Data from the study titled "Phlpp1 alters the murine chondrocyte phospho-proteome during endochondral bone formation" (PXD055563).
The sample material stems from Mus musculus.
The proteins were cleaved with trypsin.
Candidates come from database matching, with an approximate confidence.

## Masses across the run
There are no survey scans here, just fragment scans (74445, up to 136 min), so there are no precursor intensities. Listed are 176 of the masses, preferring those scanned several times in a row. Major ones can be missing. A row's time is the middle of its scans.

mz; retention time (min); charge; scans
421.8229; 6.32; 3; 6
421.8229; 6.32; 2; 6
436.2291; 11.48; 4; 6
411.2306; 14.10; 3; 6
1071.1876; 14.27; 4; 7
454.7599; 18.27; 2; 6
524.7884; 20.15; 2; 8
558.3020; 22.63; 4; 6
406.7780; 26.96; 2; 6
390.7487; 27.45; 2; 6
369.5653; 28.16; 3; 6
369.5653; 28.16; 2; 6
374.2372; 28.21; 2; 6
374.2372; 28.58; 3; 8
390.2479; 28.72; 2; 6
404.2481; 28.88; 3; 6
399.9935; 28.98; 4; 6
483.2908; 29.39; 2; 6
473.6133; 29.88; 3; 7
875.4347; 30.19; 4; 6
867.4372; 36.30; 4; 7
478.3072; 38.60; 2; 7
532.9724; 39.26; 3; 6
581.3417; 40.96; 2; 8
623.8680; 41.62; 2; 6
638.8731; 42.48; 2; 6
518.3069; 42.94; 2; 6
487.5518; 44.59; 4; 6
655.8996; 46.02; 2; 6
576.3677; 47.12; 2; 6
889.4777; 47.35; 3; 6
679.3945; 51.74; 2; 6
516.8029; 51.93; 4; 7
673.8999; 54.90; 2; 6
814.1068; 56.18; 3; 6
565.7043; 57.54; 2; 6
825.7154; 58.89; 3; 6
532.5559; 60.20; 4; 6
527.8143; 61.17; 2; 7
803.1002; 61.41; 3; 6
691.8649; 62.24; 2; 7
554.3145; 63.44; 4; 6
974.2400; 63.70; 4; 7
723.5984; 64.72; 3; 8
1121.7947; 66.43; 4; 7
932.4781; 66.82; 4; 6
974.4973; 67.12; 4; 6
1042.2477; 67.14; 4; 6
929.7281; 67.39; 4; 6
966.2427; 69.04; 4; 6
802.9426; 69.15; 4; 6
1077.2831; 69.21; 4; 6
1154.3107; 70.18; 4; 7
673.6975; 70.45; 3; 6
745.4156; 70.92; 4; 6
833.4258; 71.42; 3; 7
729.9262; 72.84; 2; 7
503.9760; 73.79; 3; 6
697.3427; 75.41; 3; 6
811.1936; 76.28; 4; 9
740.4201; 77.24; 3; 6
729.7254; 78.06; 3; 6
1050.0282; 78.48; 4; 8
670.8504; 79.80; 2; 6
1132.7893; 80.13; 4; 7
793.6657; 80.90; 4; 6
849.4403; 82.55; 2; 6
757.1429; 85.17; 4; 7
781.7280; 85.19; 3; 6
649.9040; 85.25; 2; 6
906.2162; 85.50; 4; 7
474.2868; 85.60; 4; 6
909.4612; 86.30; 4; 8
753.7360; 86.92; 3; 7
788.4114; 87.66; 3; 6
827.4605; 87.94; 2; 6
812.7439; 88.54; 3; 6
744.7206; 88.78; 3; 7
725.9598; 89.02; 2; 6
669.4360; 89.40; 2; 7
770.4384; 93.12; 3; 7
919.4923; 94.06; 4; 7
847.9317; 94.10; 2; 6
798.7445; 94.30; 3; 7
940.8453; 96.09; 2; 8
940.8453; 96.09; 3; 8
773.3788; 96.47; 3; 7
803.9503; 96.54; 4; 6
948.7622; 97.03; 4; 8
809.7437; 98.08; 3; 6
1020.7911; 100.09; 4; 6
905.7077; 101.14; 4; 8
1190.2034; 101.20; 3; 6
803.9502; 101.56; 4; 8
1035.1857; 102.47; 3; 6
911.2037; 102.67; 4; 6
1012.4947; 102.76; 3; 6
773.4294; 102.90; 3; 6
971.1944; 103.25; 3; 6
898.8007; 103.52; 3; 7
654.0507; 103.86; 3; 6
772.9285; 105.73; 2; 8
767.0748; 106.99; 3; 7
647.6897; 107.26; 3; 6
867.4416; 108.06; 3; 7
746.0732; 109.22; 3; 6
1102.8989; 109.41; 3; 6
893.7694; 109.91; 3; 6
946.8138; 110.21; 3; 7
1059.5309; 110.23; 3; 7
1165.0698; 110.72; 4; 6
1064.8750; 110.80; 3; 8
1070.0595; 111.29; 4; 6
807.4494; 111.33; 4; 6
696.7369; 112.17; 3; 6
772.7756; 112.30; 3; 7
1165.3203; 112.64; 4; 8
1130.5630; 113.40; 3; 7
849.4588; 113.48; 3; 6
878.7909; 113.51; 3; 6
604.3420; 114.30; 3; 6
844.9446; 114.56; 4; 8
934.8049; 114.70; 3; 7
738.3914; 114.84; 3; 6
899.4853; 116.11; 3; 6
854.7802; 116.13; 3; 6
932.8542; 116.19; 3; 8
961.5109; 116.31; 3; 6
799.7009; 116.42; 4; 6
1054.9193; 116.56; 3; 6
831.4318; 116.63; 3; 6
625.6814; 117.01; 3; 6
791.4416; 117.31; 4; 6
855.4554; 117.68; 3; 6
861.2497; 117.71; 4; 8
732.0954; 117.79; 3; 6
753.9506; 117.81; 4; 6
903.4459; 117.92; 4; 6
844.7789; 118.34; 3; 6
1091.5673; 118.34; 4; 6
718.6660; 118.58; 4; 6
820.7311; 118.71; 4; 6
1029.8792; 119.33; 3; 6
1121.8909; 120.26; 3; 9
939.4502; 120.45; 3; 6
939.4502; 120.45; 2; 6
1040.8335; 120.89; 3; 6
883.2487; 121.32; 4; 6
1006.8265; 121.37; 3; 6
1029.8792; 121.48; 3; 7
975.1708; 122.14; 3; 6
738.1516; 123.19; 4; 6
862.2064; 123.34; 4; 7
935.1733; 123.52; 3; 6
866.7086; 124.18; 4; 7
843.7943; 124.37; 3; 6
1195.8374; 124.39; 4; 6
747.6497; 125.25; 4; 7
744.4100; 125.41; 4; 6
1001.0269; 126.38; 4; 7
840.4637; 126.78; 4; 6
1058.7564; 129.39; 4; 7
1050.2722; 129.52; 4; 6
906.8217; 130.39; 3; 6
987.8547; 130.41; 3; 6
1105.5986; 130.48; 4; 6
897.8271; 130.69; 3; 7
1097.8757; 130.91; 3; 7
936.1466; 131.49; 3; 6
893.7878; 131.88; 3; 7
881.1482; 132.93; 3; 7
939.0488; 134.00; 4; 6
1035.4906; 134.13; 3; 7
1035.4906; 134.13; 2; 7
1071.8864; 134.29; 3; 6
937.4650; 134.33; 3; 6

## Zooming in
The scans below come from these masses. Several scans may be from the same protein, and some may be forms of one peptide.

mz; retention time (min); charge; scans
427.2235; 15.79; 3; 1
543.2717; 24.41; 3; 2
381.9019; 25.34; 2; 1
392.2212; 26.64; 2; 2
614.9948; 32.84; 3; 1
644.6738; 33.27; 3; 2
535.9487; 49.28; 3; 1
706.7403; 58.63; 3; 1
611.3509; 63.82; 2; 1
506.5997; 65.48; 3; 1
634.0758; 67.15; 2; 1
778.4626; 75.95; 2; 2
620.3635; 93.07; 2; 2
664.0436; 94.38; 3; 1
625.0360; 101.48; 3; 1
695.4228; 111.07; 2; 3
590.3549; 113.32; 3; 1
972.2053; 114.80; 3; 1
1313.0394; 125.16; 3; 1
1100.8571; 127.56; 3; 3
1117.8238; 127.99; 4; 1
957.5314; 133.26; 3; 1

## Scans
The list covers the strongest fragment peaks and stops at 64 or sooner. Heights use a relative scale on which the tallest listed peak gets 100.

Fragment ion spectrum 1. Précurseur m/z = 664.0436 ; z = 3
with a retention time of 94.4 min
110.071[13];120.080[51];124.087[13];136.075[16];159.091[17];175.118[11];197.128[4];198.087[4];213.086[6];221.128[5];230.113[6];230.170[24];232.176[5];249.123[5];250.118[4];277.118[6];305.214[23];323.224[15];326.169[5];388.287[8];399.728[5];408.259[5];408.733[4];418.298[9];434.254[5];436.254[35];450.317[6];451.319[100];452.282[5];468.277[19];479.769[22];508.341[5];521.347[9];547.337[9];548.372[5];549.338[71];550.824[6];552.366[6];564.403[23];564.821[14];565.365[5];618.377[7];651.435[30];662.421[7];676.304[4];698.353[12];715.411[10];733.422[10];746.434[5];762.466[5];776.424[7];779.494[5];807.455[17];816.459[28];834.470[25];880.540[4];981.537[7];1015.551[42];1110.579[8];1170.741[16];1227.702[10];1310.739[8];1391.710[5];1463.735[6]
Matched peaks:
y1 +K[TMTpro] 451.319
y2 +I 564.403
y3 +S 651.435
y4 +Q 779.494
y5 +T 880.540
b1 +[TMTpro]-M 436.254
b2 +L 549.338
b4 +PS 733.422
b5 +T 834.470
b6 +F 981.537
b7 +E 1110.579
y4-17 762.466
b4-18 715.411
b5-18 816.459
a1 408.259
a2 521.347
internal-TF-28 221.128
internal-TQ 230.113
internal-TF 249.123
internal-FE 277.118
immonium F 120.080
intact tag 305.214
Best match: [TMTpro]-MLPSTFETQSIK[TMTpro]
Certainty: near certain
Other contenders: n/a
Source protein: Mitochondrial proton/calcium exchanger protein (Letm1, Q9Z2I0)

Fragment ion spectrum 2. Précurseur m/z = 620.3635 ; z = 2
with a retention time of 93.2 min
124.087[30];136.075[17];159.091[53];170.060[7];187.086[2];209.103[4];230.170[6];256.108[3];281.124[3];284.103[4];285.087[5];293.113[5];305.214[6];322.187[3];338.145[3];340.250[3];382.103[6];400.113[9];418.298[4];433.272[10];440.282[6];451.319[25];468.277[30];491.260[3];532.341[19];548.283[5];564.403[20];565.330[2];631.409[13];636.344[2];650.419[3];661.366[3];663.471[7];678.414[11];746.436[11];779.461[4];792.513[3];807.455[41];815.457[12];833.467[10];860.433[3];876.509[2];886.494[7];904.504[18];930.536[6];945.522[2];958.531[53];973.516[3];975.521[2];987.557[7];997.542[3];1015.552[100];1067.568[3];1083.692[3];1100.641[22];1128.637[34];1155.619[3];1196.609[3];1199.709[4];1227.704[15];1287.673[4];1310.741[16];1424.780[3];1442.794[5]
Matched peaks: none made
Best match: unidentified
A peptide near this m/z would explain some peaks: [TMTpro]-QVVDSAYEVIK[TMTpro] (3+), giving y1 451.319, b2 532.341, y2 564.403, b3 631.409, y3 663.471, b4 746.436, y4 792.513, b5 833.467, b6 904.504, b7 1067.568, b8 1196.609

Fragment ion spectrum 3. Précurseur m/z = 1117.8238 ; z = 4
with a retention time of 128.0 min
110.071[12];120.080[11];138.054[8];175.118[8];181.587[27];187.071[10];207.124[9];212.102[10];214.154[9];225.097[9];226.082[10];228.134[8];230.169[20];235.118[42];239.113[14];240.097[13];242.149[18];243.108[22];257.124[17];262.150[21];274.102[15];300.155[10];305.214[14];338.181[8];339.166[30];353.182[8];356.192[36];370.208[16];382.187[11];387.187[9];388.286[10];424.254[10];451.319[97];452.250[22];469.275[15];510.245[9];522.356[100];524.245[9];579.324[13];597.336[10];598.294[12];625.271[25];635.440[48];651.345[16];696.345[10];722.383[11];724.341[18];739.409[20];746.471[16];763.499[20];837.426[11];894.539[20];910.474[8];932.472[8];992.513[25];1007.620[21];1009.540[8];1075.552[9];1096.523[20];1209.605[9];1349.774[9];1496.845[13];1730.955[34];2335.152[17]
Matched peaks:
y1 +K[TMTpro] 451.319
y2 +A 522.356
y3 +L 635.440
y4 +Q 763.499
y5 +M 894.539
y6 +L 1007.620
y9 +QDV 1349.774
y10 +F 1496.845
y12 +PH 1730.955
y18 2335.152
b2 +QN 243.108
b3 +L 356.192
b4 +L 469.275
b5 +Q 597.336
b7 +AA 739.409
b9 +GN 910.474
b10 +V 1009.540
y4-17 746.471
b2-18 225.097
b2-17 226.082
b3-18 338.181
b3-17 339.166
b4-17 452.250
b5-18 579.324
b6-17 651.345
b7-17 722.383
b10-17 992.513
internal-GE 187.071
internal-PH-28 207.124
internal-LQ-28 214.154
internal-NL 228.134
internal-PH 235.118
internal-LQ 242.149
internal-QQ 257.124
internal-SGE 274.102
internal-GEL 300.155
internal-LQQ 370.208
internal-PHF 382.187
internal-SGEL 387.187
internal-PHFQ 510.245
internal-PHFQD 625.271
internal-PHFQDV 724.341
immonium H 110.071
immonium F 120.080
intact tag 305.214
Best match: QNLLQAAGNVGQASGELLQQIGESDTDPHFQDVLMQLAK[TMTpro]
Certainty: very likely
Other contenders: n/a
Source protein: Talin-1 (Tln1, P26039)

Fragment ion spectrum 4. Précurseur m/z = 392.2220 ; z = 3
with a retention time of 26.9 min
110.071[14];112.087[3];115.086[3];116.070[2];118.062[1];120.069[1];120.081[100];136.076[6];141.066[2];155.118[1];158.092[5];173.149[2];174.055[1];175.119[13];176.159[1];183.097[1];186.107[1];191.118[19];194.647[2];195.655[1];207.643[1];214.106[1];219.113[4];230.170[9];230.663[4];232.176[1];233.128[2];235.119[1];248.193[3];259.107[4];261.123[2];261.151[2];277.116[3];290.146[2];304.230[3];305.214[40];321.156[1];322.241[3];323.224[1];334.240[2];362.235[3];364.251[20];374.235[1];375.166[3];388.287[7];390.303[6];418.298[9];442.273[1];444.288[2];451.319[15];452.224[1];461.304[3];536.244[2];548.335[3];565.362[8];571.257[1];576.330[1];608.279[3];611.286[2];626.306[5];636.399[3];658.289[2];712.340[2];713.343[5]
Matched peaks:
y1 +R 175.119
y2 +D 290.146
y3^2 +H 214.106
y5 +GS 571.257
y6 +S 658.289
b1 +[TMTpro]-I 418.298
y1-17 158.092
a1 390.303
immonium H 110.071
immonium R-17 112.087
intact tag 305.214
Best match: [TMTpro]-IVSGSHDR
Certainty: very likely
Other contenders: n/a
Source protein: Autophagy-related protein 16-1 (Atg16l1, Q8C0J2)

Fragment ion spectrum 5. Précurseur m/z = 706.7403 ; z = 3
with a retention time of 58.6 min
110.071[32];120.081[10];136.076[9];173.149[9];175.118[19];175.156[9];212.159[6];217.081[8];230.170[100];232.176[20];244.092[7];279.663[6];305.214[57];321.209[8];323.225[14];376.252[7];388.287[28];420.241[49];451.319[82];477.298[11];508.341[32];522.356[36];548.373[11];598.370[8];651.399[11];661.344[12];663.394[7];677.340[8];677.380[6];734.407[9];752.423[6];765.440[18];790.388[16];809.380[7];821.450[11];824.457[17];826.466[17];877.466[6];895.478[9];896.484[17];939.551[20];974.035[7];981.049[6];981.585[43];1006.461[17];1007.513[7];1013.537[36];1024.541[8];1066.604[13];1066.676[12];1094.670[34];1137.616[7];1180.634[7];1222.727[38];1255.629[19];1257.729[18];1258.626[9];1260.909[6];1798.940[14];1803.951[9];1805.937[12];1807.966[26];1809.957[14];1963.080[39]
Matched peaks:
y1 +K[TMTpro] 451.319
y2 +A 522.356
y3 +E 651.399
y4 +N 765.440
y5 +M 896.484
y6 +Q 1024.541
y7 +I 1137.616
b1 +[TMTpro]-D 420.241
b3 +K[TMTpro]E 981.585
b4 +I 1094.670
b5 +Q 1222.727
b7^2 +MN 734.407
y6-17 1007.513
a4 1066.676
intact tag 305.214
Best match: [TMTpro]-DK[TMTpro]EIQMNEAK[TMTpro]
Certainty: near certain
Other contenders: n/a
Source protein: Autophagy-related protein 16-1 (Atg16l1, Q8C0J2)

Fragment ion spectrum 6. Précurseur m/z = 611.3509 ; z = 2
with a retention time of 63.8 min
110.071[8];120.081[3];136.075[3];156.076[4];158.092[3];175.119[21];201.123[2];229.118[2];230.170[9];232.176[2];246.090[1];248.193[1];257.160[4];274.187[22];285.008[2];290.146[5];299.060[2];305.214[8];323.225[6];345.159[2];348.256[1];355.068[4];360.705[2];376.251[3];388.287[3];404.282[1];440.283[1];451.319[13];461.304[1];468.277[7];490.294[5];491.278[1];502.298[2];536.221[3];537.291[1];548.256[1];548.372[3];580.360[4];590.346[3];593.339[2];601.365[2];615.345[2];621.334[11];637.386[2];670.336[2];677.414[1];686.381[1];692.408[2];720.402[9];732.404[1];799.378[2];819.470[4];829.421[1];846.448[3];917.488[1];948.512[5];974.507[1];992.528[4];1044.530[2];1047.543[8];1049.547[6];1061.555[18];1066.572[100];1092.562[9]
Matched peaks:
y1 +R 175.119
y2 +V 274.187
y4 +VE 502.298
y5 +V 601.365
y6 +M 732.404
y7 +N 846.448
b1 +[TMTpro]-A 376.251
b2 +N 490.294
b3 +M 621.334
b4 +V 720.402
b5 +V 819.470
b6 +E 948.512
y1-17 158.092
y2-17 257.160
y7-17 829.421
a1 348.256
a3 593.339
a4 692.408
internal-NMV 345.159
intact tag 305.214
Best match: [TMTpro]-ANMVVEVR
Certainty: near certain
Other contenders: n/a
Source protein: Protein transport protein Sec16A (Sec16a, E9QAT4)

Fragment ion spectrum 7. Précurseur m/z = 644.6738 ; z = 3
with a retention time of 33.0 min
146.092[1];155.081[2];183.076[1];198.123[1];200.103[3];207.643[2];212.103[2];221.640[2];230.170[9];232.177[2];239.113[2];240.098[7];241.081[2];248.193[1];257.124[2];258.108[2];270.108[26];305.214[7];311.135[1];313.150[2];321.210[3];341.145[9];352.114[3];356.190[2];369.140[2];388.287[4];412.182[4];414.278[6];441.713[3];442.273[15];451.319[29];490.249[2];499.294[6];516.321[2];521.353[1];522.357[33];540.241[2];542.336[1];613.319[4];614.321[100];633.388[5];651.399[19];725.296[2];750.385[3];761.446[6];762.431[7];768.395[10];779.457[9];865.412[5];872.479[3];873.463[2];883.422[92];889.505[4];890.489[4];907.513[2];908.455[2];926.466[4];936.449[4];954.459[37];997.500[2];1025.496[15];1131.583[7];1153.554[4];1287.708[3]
Matched peaks:
y1 +K[TMTpro] 451.319
y2 +A 522.357
y3 +E 651.399
y4 +Q 779.457
y5 +Q 907.513
b1 +[TMTpro]-H 442.273
b1^2 221.640
b2 +G 499.294
b3 +D 614.321
b4^2 +P 356.190
b5 +G 768.395
b6 +D 883.422
b7 +A 954.459
b8 +A 1025.496
b9 +Q 1153.554
y3-18 633.388
y4-18 761.446
y4-17 762.431
y5-18 889.505
y5-17 890.489
b5-18 750.385
b6-18 865.412
b7-18 936.449
a1 414.278
a7 926.466
a8 997.500
internal-PG 155.081
internal-AQ 200.103
internal-QE-18 240.098
internal-QQ 257.124
internal-QE 258.108
internal-GDP 270.108
internal-PGDA 341.145
internal-PGDAA 412.182
internal-PGDAAQ 540.241
intact tag 305.214
Best match: [TMTpro]-HGDPGDAAQQEAK[TMTpro]
Certainty: near certain
Other contenders: n/a
Source protein: Programmed cell death protein 5 (Pdcd5, P56812)

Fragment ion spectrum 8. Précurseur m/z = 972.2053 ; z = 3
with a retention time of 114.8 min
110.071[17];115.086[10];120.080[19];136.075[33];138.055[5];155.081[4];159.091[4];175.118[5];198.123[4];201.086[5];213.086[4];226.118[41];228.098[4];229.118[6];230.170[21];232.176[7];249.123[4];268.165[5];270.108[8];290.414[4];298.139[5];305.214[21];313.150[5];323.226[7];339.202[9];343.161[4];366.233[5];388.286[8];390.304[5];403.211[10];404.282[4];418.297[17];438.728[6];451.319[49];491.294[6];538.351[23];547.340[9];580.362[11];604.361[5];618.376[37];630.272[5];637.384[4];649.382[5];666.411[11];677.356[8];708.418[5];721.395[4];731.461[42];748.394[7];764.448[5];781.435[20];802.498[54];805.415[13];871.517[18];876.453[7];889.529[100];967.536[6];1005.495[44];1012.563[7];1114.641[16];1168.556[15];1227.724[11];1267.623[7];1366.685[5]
Matched peaks:
y1 +K[TMTpro] 451.319
y2 +S 538.351
y3 +Q 666.411
y4 +D 781.435
y6 +SV 967.536
b1 +[TMTpro]-L 418.297
b2 +E 547.340
b3 +A 618.376
b4 +L 731.461
b5 +A 802.498
b6 +S 889.529
b8 +PQ 1114.641
b9 +I 1227.724
y3-17 649.382
b6-18 871.517
a1 390.304
internal-PQ-28 198.123
internal-EA 201.086
internal-PQ 226.118
internal-FT 249.123
internal-SPQ 313.150
internal-PQI 339.202
internal-VDQ 343.161
immonium F 120.080
intact tag 305.214
Best match: [TMTpro]-LEALASPQIVASFTSQSVDQSK[TMTpro]
Certainty: near certain
Other contenders: n/a
Source protein: Conserved oligomeric Golgi complex subunit 7 (Cog7, A0A0R4J0Q9)

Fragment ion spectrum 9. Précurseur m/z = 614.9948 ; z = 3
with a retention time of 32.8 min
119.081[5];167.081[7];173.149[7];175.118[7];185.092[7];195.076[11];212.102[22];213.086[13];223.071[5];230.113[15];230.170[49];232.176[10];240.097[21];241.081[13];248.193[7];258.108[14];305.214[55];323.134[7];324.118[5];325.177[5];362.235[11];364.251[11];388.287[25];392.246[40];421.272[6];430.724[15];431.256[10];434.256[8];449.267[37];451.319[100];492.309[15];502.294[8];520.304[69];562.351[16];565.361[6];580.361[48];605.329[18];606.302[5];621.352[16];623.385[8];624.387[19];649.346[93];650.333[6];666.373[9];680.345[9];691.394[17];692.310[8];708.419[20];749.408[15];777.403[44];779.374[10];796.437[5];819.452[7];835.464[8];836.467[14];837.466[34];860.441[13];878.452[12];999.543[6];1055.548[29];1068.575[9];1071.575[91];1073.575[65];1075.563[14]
Matched peaks:
y1 +K[TMTpro] 451.319
y2 +E 580.361
y3 +Q 708.419
y4 +E 837.466
b1 +[TMTpro]-G 362.235
b2 +S 449.267
b3 +A 520.304
b4 +E 649.346
b5 +Q 777.403
b6 +T 878.452
y2-18 562.351
y3-17 691.394
y4-18 819.452
b2-18 431.256
b3-18 502.294
b6-18 860.441
a2 421.272
a3 492.309
a4 621.352
a5 749.408
internal-QT-18 212.102
internal-QT 230.113
internal-EQ-18 240.097
internal-EQ 258.108
intact tag 305.214
Best match: [TMTpro]-GSAEQTQEQEK[TMTpro]
Certainty: near certain
Other contenders: n/a
Source protein: General transcription factor 3C polypeptide 6 (Gtf3c6, Q9D8P7)

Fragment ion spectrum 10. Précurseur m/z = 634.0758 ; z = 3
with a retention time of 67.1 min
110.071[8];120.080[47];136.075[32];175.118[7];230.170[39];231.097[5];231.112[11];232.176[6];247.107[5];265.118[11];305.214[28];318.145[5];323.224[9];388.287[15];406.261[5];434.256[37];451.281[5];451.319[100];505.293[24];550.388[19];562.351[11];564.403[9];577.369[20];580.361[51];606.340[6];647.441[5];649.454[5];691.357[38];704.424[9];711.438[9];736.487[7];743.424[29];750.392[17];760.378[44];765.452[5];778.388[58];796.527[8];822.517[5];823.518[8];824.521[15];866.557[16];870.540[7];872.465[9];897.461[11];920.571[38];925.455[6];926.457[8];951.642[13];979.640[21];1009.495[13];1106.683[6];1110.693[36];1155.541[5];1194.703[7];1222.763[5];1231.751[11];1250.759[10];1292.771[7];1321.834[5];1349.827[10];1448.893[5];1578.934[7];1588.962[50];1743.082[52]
Matched peaks:
y1 +K[TMTpro] 451.319
y2 +V 550.388
y3 +V 649.454
y4 +S 736.487
y5 +S 823.518
y6 +P 920.571
b1 +[TMTpro]-E 434.256
b2 +K[TMTpro] 866.557
b3 +L 979.640
b6 +PSS 1250.759
b7 +V 1349.827
b8 +V 1448.893
a1 406.261
a3 951.642
a6 1222.763
a7 1321.834
intact tag 305.214
y5 M+1 824.521
Best match: [TMTpro]-EK[TMTpro]LPSSVVK[TMTpro] at M+1
Certainty: near certain
Other contenders: n/a
Source protein: Elongin-A (Eloa, Q8CB77)

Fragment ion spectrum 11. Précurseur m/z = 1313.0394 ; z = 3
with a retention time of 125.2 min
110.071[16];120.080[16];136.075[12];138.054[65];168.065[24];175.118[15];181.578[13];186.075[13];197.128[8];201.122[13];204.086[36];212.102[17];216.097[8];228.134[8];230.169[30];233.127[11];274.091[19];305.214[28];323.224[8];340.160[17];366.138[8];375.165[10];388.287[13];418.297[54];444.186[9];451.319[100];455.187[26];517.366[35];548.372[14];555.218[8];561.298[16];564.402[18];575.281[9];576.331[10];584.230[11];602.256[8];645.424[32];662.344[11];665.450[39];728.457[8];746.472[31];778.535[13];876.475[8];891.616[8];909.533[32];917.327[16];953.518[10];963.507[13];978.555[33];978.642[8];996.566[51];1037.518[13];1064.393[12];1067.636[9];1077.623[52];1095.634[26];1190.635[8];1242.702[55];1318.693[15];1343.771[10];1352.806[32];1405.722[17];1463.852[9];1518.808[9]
Matched peaks:
y1 +K[TMTpro] 451.319
y2 +L 564.402
y3 +T 665.450
y4 +L 778.535
y5 +L 891.616
y6 +S 978.642
y9 +PYN 1352.806
b1 +[TMTpro]-L 418.297
b2 +V 517.366
b3 +Q 645.424
b4 +T 746.472
b5 +Y 909.533
b6 +S 996.566
b7 +V 1095.634
b8 +F 1242.702
y10-17 1463.852
b4-18 728.457
b6-18 978.555
b7-18 1077.623
a7 1067.636
internal-SL 201.122
internal-PN 212.102
internal-VQ 228.134
internal-PNQ 340.160
internal-PYN 375.165
internal-PNQD 455.187
internal-PYNSL 575.281
internal-PNQDE 584.230
immonium F 120.080
immonium Y 136.075
intact tag 305.214
Best match: [TMTpro]-LVQTYSVFPNQDEMSDVVVQPYNSLLTLK[TMTpro] at M+1
Certainty: near certain
Other contenders: n/a
Source protein: Tubulin gamma-1 chain (Tubg1, P83887) (or a close relative)

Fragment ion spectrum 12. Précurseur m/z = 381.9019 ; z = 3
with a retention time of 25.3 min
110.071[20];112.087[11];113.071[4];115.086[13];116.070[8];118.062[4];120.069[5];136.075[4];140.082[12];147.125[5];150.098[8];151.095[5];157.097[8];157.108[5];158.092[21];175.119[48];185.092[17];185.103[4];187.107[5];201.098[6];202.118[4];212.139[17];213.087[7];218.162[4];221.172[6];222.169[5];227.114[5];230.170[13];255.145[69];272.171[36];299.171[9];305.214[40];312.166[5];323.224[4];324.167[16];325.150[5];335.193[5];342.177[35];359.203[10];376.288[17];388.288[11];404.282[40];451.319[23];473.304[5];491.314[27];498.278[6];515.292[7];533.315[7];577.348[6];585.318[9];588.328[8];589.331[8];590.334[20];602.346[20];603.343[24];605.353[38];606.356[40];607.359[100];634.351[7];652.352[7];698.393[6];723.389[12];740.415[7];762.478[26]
Matched peaks:
y1 +R 175.119
y6^2 335.193
y7 +A 740.415
b1 +[TMTpro]-V 404.282
y1-18 157.108
y1-17 158.092
y6-17 652.352
y7-17 723.389
a1 376.288
immonium R-17 112.087
intact tag 305.214
Best match: [TMTpro]-VARVAN[Ammonia-loss]AR
Certainty: long shot
Other contenders: n/a
Source protein: DNA-directed RNA polymerases I and III subunit RPAC1 (Polr1c, P52432), if the peptide is right

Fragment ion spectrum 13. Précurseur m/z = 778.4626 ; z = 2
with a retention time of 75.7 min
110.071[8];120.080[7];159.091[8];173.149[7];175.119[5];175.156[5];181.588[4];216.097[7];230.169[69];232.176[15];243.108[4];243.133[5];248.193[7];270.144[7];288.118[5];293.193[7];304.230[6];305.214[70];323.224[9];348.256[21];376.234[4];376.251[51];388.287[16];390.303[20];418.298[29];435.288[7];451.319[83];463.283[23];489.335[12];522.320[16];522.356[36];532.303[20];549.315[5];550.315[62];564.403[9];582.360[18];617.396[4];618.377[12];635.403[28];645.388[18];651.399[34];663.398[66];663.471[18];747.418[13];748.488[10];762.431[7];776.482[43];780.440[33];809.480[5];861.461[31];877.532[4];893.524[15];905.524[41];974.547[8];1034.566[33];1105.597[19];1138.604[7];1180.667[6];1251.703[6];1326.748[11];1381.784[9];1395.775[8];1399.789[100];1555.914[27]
Matched peaks:
y1 +K[TMTpro] 451.319
y2 +A 522.356
y3 +E 651.399
y4 +E 780.440
y5 +I 893.524
y8 +SSL 1180.667
b1 +[TMTpro]-A 376.251
b2 +S 463.283
b3 +S 550.315
b4 +L 663.398
b5 +I 776.482
b6 +E 905.524
b7 +E 1034.566
b8 +A 1105.597
y4-18 762.431
b3-18 532.303
b4-18 645.388
a1 348.256
a2 435.288
a3 522.320
a4 635.403
a5 748.488
a6 877.532
precursor 1555.914
internal-IE 243.133
intact tag 305.214
Best match: [TMTpro]-ASSLIEEAK[TMTpro]
Certainty: near certain
Other contenders: n/a
Source protein: Talin-1 (Tln1, P26039)
Likely interfering peptide: [TMTpro]-IAEENIMK[TMTpro] (2+), giving b2 489.335, y2 582.360, b3 618.377, b4 747.418, y4 809.480, b5 861.461, b6 974.547, y7 1138.604

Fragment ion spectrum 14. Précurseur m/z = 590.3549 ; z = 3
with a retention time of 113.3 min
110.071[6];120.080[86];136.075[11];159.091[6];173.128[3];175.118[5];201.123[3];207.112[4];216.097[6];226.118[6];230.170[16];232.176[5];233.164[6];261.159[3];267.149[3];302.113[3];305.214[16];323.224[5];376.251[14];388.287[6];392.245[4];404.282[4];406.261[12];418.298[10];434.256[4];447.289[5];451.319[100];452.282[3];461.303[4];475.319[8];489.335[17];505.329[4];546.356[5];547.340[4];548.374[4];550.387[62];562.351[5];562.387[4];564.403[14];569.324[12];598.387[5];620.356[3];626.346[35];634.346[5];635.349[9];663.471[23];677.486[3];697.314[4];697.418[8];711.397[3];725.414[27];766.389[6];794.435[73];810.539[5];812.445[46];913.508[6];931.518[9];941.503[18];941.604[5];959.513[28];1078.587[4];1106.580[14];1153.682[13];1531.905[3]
Matched peaks:
y1 +K[TMTpro] 451.319
y2 +V 550.387
y3 +L 663.471
y4 +F 810.539
b1 +[TMTpro]-T 406.261
b2 +Y 569.324
b3 +G 626.346
b4 +V 725.414
b5 +S 812.445
b6 +F 959.513
b7 +F 1106.580
b5-18 794.435
b6-18 941.503
a4 697.418
a6 931.518
a7 1078.587
internal-FL-28 233.164
internal-FL 261.159
immonium F 120.080
immonium Y 136.075
intact tag 305.214
Best match: [TMTpro]-TYGVSFFLVK[TMTpro]
Certainty: near certain
Other contenders: n/a
Source protein: Talin-1 (Tln1, P26039) (or a close relative)

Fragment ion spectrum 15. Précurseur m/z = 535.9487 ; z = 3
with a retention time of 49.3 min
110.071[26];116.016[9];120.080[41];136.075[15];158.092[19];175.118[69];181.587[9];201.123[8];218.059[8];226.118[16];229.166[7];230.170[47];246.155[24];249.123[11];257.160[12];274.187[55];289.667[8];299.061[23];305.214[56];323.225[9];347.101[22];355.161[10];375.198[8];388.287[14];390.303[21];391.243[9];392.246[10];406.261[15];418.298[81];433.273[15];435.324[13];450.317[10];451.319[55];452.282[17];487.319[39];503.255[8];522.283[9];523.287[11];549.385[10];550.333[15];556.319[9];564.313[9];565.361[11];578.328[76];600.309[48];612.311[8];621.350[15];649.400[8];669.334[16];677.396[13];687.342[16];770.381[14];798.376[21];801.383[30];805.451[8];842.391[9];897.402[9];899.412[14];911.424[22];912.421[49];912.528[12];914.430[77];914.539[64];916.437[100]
Matched peaks:
y1 +R 175.118
y2 +A 246.155
y3 +E 375.198
y4 +Q 503.255
y5 +P 600.309
y6 +S 687.342
y7 +N 801.383
b1 +[TMTpro]-L 418.298
b2 +C[Carbamidomethyl] 578.328
b3 +V 677.396
b4 +Q 805.451
y1-17 158.092
y6-18 669.334
y8-18 911.424
y8-17 912.421
a1 390.303
a2 550.333
a3 649.400
internal-PQE 355.161
intact tag 305.214
Best match: [TMTpro]-LC[Carbamidomethyl]VQNSPQEAR
Certainty: near certain
Other contenders: n/a
Source protein: Cleavage stimulation factor subunit 2 (Cstf2, Q8BIQ5)

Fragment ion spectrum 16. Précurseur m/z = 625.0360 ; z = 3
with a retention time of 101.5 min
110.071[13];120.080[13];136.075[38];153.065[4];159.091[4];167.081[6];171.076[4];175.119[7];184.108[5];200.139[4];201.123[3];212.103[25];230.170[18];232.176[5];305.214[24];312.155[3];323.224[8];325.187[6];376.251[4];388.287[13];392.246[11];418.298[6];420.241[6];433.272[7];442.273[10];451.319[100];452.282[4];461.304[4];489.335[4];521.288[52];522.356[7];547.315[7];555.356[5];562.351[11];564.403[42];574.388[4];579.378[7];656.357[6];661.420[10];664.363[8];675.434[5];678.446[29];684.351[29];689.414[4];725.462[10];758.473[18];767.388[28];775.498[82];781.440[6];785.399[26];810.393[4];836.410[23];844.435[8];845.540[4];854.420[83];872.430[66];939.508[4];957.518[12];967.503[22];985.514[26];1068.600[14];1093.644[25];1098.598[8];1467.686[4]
Matched peaks:
y1 +K[TMTpro] 451.319
y2 +L 564.403
y3 +N 678.446
y4 +P 775.498
b1 +[TMTpro]-S 392.246
b2 +E 521.288
b3 +Y 684.351
b4 +T 785.399
b5 +S 872.430
b6 +L 985.514
b7 +L 1098.598
y3-17 661.420
y4-17 758.473
b4-18 767.388
b5-18 854.420
b6-18 967.503
a3 656.357
a5 844.435
a6 957.518
internal-PN-28 184.108
internal-SL 201.123
internal-PN 212.103
internal-LPN 325.187
immonium Y 136.075
intact tag 305.214
Best match: [TMTpro]-SEYTSLLPNLK[TMTpro]
Certainty: near certain
Other contenders: n/a
Source protein: Low-density lipoprotein receptor (Ldlr, P35951)

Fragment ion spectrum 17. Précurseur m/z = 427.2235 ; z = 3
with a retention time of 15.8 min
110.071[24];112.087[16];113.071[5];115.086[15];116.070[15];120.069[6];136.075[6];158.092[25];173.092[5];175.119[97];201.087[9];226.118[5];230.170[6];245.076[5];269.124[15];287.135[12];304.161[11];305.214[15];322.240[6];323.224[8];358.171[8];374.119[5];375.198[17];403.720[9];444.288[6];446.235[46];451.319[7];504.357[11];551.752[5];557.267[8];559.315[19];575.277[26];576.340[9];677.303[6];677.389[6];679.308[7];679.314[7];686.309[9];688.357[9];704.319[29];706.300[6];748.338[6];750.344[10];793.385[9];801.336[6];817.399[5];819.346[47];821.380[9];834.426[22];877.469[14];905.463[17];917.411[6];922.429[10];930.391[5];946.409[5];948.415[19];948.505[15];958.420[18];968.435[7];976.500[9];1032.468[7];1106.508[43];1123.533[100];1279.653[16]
Matched peaks:
y1 +R 175.119
y2 +E 304.161
y3 +A 375.198
y4 +A 446.235
y5 +E 575.277
y6 +E 704.319
y7 +D 819.346
b2 +[TMTpro]-RD 576.340
b4 +EE 834.426
b5 +A 905.463
b6 +A 976.500
y1-17 158.092
y2-17 287.135
y3-17 358.171
y5-18 557.267
y6-18 686.309
y7-18 801.336
b2-17 559.315
b3-17 688.357
b4-17 817.399
a3 677.389
a5 877.469
a6 948.505
precursor 1279.653
internal-EA-28 173.092
internal-EA 201.087
internal-DE 245.076
internal-DEE 374.119
immonium R-17 112.087
intact tag 305.214
Best match: [TMTpro]-RDEEAAER
Certainty: near certain
Other contenders: n/a
Source protein: Sterol regulatory element-binding protein 1 (Srebf1, Q9WTN3)

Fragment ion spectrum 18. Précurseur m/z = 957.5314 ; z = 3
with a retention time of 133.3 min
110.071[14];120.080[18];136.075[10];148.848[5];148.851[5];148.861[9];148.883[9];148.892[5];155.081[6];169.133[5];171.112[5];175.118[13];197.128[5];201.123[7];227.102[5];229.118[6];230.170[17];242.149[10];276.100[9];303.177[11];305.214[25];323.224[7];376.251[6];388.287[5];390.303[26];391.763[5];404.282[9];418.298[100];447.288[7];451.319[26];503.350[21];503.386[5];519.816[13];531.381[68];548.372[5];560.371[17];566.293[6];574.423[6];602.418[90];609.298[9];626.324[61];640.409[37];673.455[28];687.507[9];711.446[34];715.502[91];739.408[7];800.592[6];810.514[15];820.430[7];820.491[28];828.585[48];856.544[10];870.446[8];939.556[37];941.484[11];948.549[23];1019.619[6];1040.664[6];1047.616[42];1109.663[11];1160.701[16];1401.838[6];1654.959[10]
Matched peaks:
y1 +R 175.118
y2 +Q 303.177
y5 +PPE 626.324
y6 +L 739.408
y7 +M 870.446
y8 +A 941.484
b1 +[TMTpro]-A 376.251
b2 +A 447.288
b3 +L 560.371
b4 +I 673.455
b5 +M[Oxidation] 820.491
b6 +Q 948.549
b7 +V 1047.616
b8 +L 1160.701
b10 +QL 1401.838
y5-17 609.298
a7 1019.619
intact tag 305.214
Best match: [TMTpro]-AALIM[Oxidation]QVLQLTADQIAMLPPEQR
Certainty: near certain
Other contenders: n/a
Source protein: Cleavage stimulation factor subunit 2 (Cstf2, Q8BIQ5) (or a close relative)

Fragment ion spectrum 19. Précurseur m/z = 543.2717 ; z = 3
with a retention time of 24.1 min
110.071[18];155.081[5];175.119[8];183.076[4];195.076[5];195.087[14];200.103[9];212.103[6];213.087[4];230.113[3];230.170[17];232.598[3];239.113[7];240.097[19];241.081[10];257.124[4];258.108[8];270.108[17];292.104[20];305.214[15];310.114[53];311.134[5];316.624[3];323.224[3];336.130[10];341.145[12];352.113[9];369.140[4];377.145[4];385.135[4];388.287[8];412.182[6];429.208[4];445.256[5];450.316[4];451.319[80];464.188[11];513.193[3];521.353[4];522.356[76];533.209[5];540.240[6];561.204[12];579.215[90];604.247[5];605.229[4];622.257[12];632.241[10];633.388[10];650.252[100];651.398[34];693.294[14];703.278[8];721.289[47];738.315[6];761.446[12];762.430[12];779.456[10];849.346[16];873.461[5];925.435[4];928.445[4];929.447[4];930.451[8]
Compared with scan 7, the neutral mass is about 304.21 Da lighter. The peaks in common include that scan's y1, y2, y3 and y4. Shifted by that mass: that scan's b2 to 195.087, b3 to 310.114, b5 to 464.188, b6 to 579.215, b7 to 650.252.
Matched peaks:
y1 +K[TMTpro] 451.319
y2 +A 522.356
y3 +E 651.398
y4 +Q 779.456
b2 +HG 195.087
b3 +D 310.114
b5 +PG 464.188
b5^2 232.598
b6 +D 579.215
b7 +A 650.252
b8 +A 721.289
b9 +Q 849.346
y3-18 633.388
y4-18 761.446
y4-17 762.430
y5-18^2 445.256
b3-18 292.104
b6-18 561.204
b7-18 632.241
b7-18^2 316.624
b8-18 703.278
a7 622.257
a8 693.294
internal-PG 155.081
internal-AQ 200.103
internal-DP 213.087
internal-QE-28 230.113
internal-QE-18 240.097
internal-QQ 257.124
internal-QE 258.108
internal-GDP 270.108
internal-PGDA 341.145
internal-DPGD 385.135
internal-PGDAA 412.182
internal-PGDAAQ 540.240
immonium H 110.071
intact tag 305.214
Best match: HGDPGDAAQQEAK[TMTpro]
Certainty: near certain
Other contenders: n/a
Source protein: Programmed cell death protein 5 (Pdcd5, P56812)

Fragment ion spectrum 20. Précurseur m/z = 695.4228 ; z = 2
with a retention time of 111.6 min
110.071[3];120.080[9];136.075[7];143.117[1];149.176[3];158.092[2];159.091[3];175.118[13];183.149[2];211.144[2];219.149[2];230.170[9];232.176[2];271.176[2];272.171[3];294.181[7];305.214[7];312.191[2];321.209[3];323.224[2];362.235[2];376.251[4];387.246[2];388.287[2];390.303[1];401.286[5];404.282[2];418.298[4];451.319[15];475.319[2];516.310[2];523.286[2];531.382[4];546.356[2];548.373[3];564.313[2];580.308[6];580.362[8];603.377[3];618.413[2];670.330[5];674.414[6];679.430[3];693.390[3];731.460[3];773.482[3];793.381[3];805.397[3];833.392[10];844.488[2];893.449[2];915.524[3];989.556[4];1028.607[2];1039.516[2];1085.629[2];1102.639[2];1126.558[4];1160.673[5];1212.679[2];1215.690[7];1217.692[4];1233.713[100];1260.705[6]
Matched peaks:
y1 +R 175.118
y3 +LL 401.286
y8 844.488
y9 +A 915.524
y10 +L 1028.607
b1 +[TMTpro]-G 362.235
b2 +L 475.319
b3 +A 546.356
b4 +G 603.377
b5 +A 674.414
b6 +V 773.482
b8 +SE 989.556
b9 +L 1102.639
y1-17 158.092
y2-17 271.176
intact tag 305.214
Best match: [TMTpro]-GLAGAVSELLR
Certainty: near certain
Other contenders: n/a
Source protein: Talin-1 (Tln1, P26039)

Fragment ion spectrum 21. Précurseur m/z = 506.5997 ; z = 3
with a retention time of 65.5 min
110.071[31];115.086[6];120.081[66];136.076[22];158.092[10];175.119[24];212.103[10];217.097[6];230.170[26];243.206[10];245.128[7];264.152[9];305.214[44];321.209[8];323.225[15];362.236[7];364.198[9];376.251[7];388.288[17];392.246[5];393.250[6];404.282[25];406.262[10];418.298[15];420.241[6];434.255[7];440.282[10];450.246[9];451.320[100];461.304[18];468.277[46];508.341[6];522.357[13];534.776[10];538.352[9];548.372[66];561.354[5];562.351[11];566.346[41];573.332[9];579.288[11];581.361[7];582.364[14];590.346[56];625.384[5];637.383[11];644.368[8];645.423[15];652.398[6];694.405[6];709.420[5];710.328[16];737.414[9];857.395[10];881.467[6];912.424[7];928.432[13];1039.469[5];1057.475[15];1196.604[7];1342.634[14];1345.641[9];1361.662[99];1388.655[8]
Matched peaks:
y1 +R 175.119
y3 +QF 450.246
y4 +E 579.288
y5 +M 710.328
y6 +F 857.395
y7 +A 928.432
y8 +E 1057.475
b6^2 534.776
b7 +Q 1196.604
y1-17 158.092
y8-18 1039.469
b2-17 573.332
b3-17 644.368
immonium F 120.081
intact tag 305.214
Best match: [TMTpro]-REAFMEQFR
Certainty: near certain
Other contenders: n/a
Source protein: Tubulin gamma-1 chain (Tubg1, P83887)

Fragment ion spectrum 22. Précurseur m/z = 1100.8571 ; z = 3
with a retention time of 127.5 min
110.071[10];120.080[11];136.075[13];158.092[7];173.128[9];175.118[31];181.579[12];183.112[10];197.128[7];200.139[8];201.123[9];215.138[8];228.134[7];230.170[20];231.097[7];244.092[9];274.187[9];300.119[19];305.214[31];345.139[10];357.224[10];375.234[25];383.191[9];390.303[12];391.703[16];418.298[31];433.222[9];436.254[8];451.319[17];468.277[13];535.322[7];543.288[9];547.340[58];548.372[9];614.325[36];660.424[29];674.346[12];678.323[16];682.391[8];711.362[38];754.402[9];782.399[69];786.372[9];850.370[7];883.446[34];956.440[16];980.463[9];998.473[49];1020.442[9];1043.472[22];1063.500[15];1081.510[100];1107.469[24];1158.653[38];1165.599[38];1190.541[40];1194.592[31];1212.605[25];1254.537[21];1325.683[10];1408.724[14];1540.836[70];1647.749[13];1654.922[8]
Matched peaks:
y1 +R 175.118
y2 +V 274.187
y6 678.323
y8 +GD 850.370
b1 +[TMTpro]-Y 468.277
b3 +DQ 711.362
b4 +A 782.399
b5 +T 883.446
b6 +D 998.473
b8 +TI 1212.605
b9 +L 1325.683
y1-17 158.092
y3-64 357.224
y5-64 543.288
y6-64 614.325
y8-64 786.372
y10-64 1020.442
y11-64 1107.469
y12-64 1254.537
b6-18 980.463
b7-18 1081.510
b8-18 1194.592
b10-18 1408.724
a4 754.402
internal-GDA 244.092
internal-TEN 345.139
immonium F 120.080
immonium Y 136.075
intact tag 305.214
Best match: [TMTpro]-YDQATDTILTVTENIFSSM[Oxidation]GDAGEM[Oxidation]VR
Certainty: very likely
Other contenders: n/a
Source protein: Talin-1 (Tln1, P26039)

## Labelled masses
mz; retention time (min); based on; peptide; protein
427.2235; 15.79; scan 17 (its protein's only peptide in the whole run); [TMTpro]-RDEEAAER; Srebf1 (rests on one peptide)
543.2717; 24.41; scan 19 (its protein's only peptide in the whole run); HGDPGDAAQQEAK[TMTpro]; Pdcd5 (rests on one peptide)
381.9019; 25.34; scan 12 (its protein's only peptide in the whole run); [TMTpro]-VARVAN[Ammonia-loss]AR (only a guess); Polr1c, if the peptide is right (rests on one peptide)
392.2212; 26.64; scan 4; [TMTpro]-IVSGSHDR; Atg16l1
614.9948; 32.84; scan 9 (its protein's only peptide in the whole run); [TMTpro]-GSAEQTQEQEK[TMTpro]; Gtf3c6 (rests on one peptide)
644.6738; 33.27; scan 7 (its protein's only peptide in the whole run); [TMTpro]-HGDPGDAAQQEAK[TMTpro]; Pdcd5 (rests on one peptide)
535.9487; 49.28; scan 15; [TMTpro]-LC[Carbamidomethyl]VQNSPQEAR; Cstf2
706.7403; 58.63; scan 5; [TMTpro]-DK[TMTpro]EIQMNEAK[TMTpro]; Atg16l1
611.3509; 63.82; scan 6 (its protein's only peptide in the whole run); [TMTpro]-ANMVVEVR; Sec16a (rests on one peptide)
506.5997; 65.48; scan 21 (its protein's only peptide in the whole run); [TMTpro]-REAFMEQFR; Tubg1 (rests on one peptide)
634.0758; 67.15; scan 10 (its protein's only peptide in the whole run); [TMTpro]-EK[TMTpro]LPSSVVK[TMTpro] at M+1; Eloa (rests on one peptide)
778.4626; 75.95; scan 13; [TMTpro]-ASSLIEEAK[TMTpro]; Tln1
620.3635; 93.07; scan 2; unknown; -
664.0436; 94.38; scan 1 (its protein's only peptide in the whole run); [TMTpro]-MLPSTFETQSIK[TMTpro]; Letm1 (rests on one peptide)
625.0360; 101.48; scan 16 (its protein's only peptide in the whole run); [TMTpro]-SEYTSLLPNLK[TMTpro]; Ldlr (rests on one peptide)
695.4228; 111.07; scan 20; [TMTpro]-GLAGAVSELLR; Tln1
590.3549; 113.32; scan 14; [TMTpro]-TYGVSFFLVK[TMTpro]; Tln1 (or a close relative)
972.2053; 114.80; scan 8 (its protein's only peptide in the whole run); [TMTpro]-LEALASPQIVASFTSQSVDQSK[TMTpro]; Cog7 (rests on one peptide)
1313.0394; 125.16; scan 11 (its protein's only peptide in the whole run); [TMTpro]-LVQTYSVFPNQDEMSDVVVQPYNSLLTLK[TMTpro] at M+1; Tubg1 (or a close relative) (rests on one peptide)
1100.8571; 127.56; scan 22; [TMTpro]-YDQATDTILTVTENIFSSM[Oxidation]GDAGEM[Oxidation]VR; Tln1
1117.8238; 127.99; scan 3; QNLLQAAGNVGQASGELLQQIGESDTDPHFQDVLMQLAK[TMTpro]; Tln1
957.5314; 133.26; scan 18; [TMTpro]-AALIM[Oxidation]QVLQLTADQIAMLPPEQR; Cstf2 (or a close relative)

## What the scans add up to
- Scans 3, 13, 14, 20 and 22: 5 peptides of Talin-1 (Tln1, P26039). These scans cover residues 307-316, 614-624, 635-673, 798-824 and 1162-1170 of its 2541 residues. 1 of the peptides could also come from a close relative.
- Scans 4 and 5: 2 peptides of Autophagy-related protein 16-1 (Atg16l1, Q8C0J2). These scans cover residues 121-130 and 423-430 of its 607 residues.
- Scans 11 and 21: 2 peptides of Tubulin gamma-1 chain (Tubg1, P83887). These scans cover residues 165-193 and 401-409 of its 451 residues. 1 of the peptides could also come from a close relative.
- Scans 15 and 18: 2 peptides of Cleavage stimulation factor subunit 2 (Cstf2, Q8BIQ5). These scans cover residues 149-159 and 541-563 of its 580 residues. 1 of the peptides could also come from a close relative.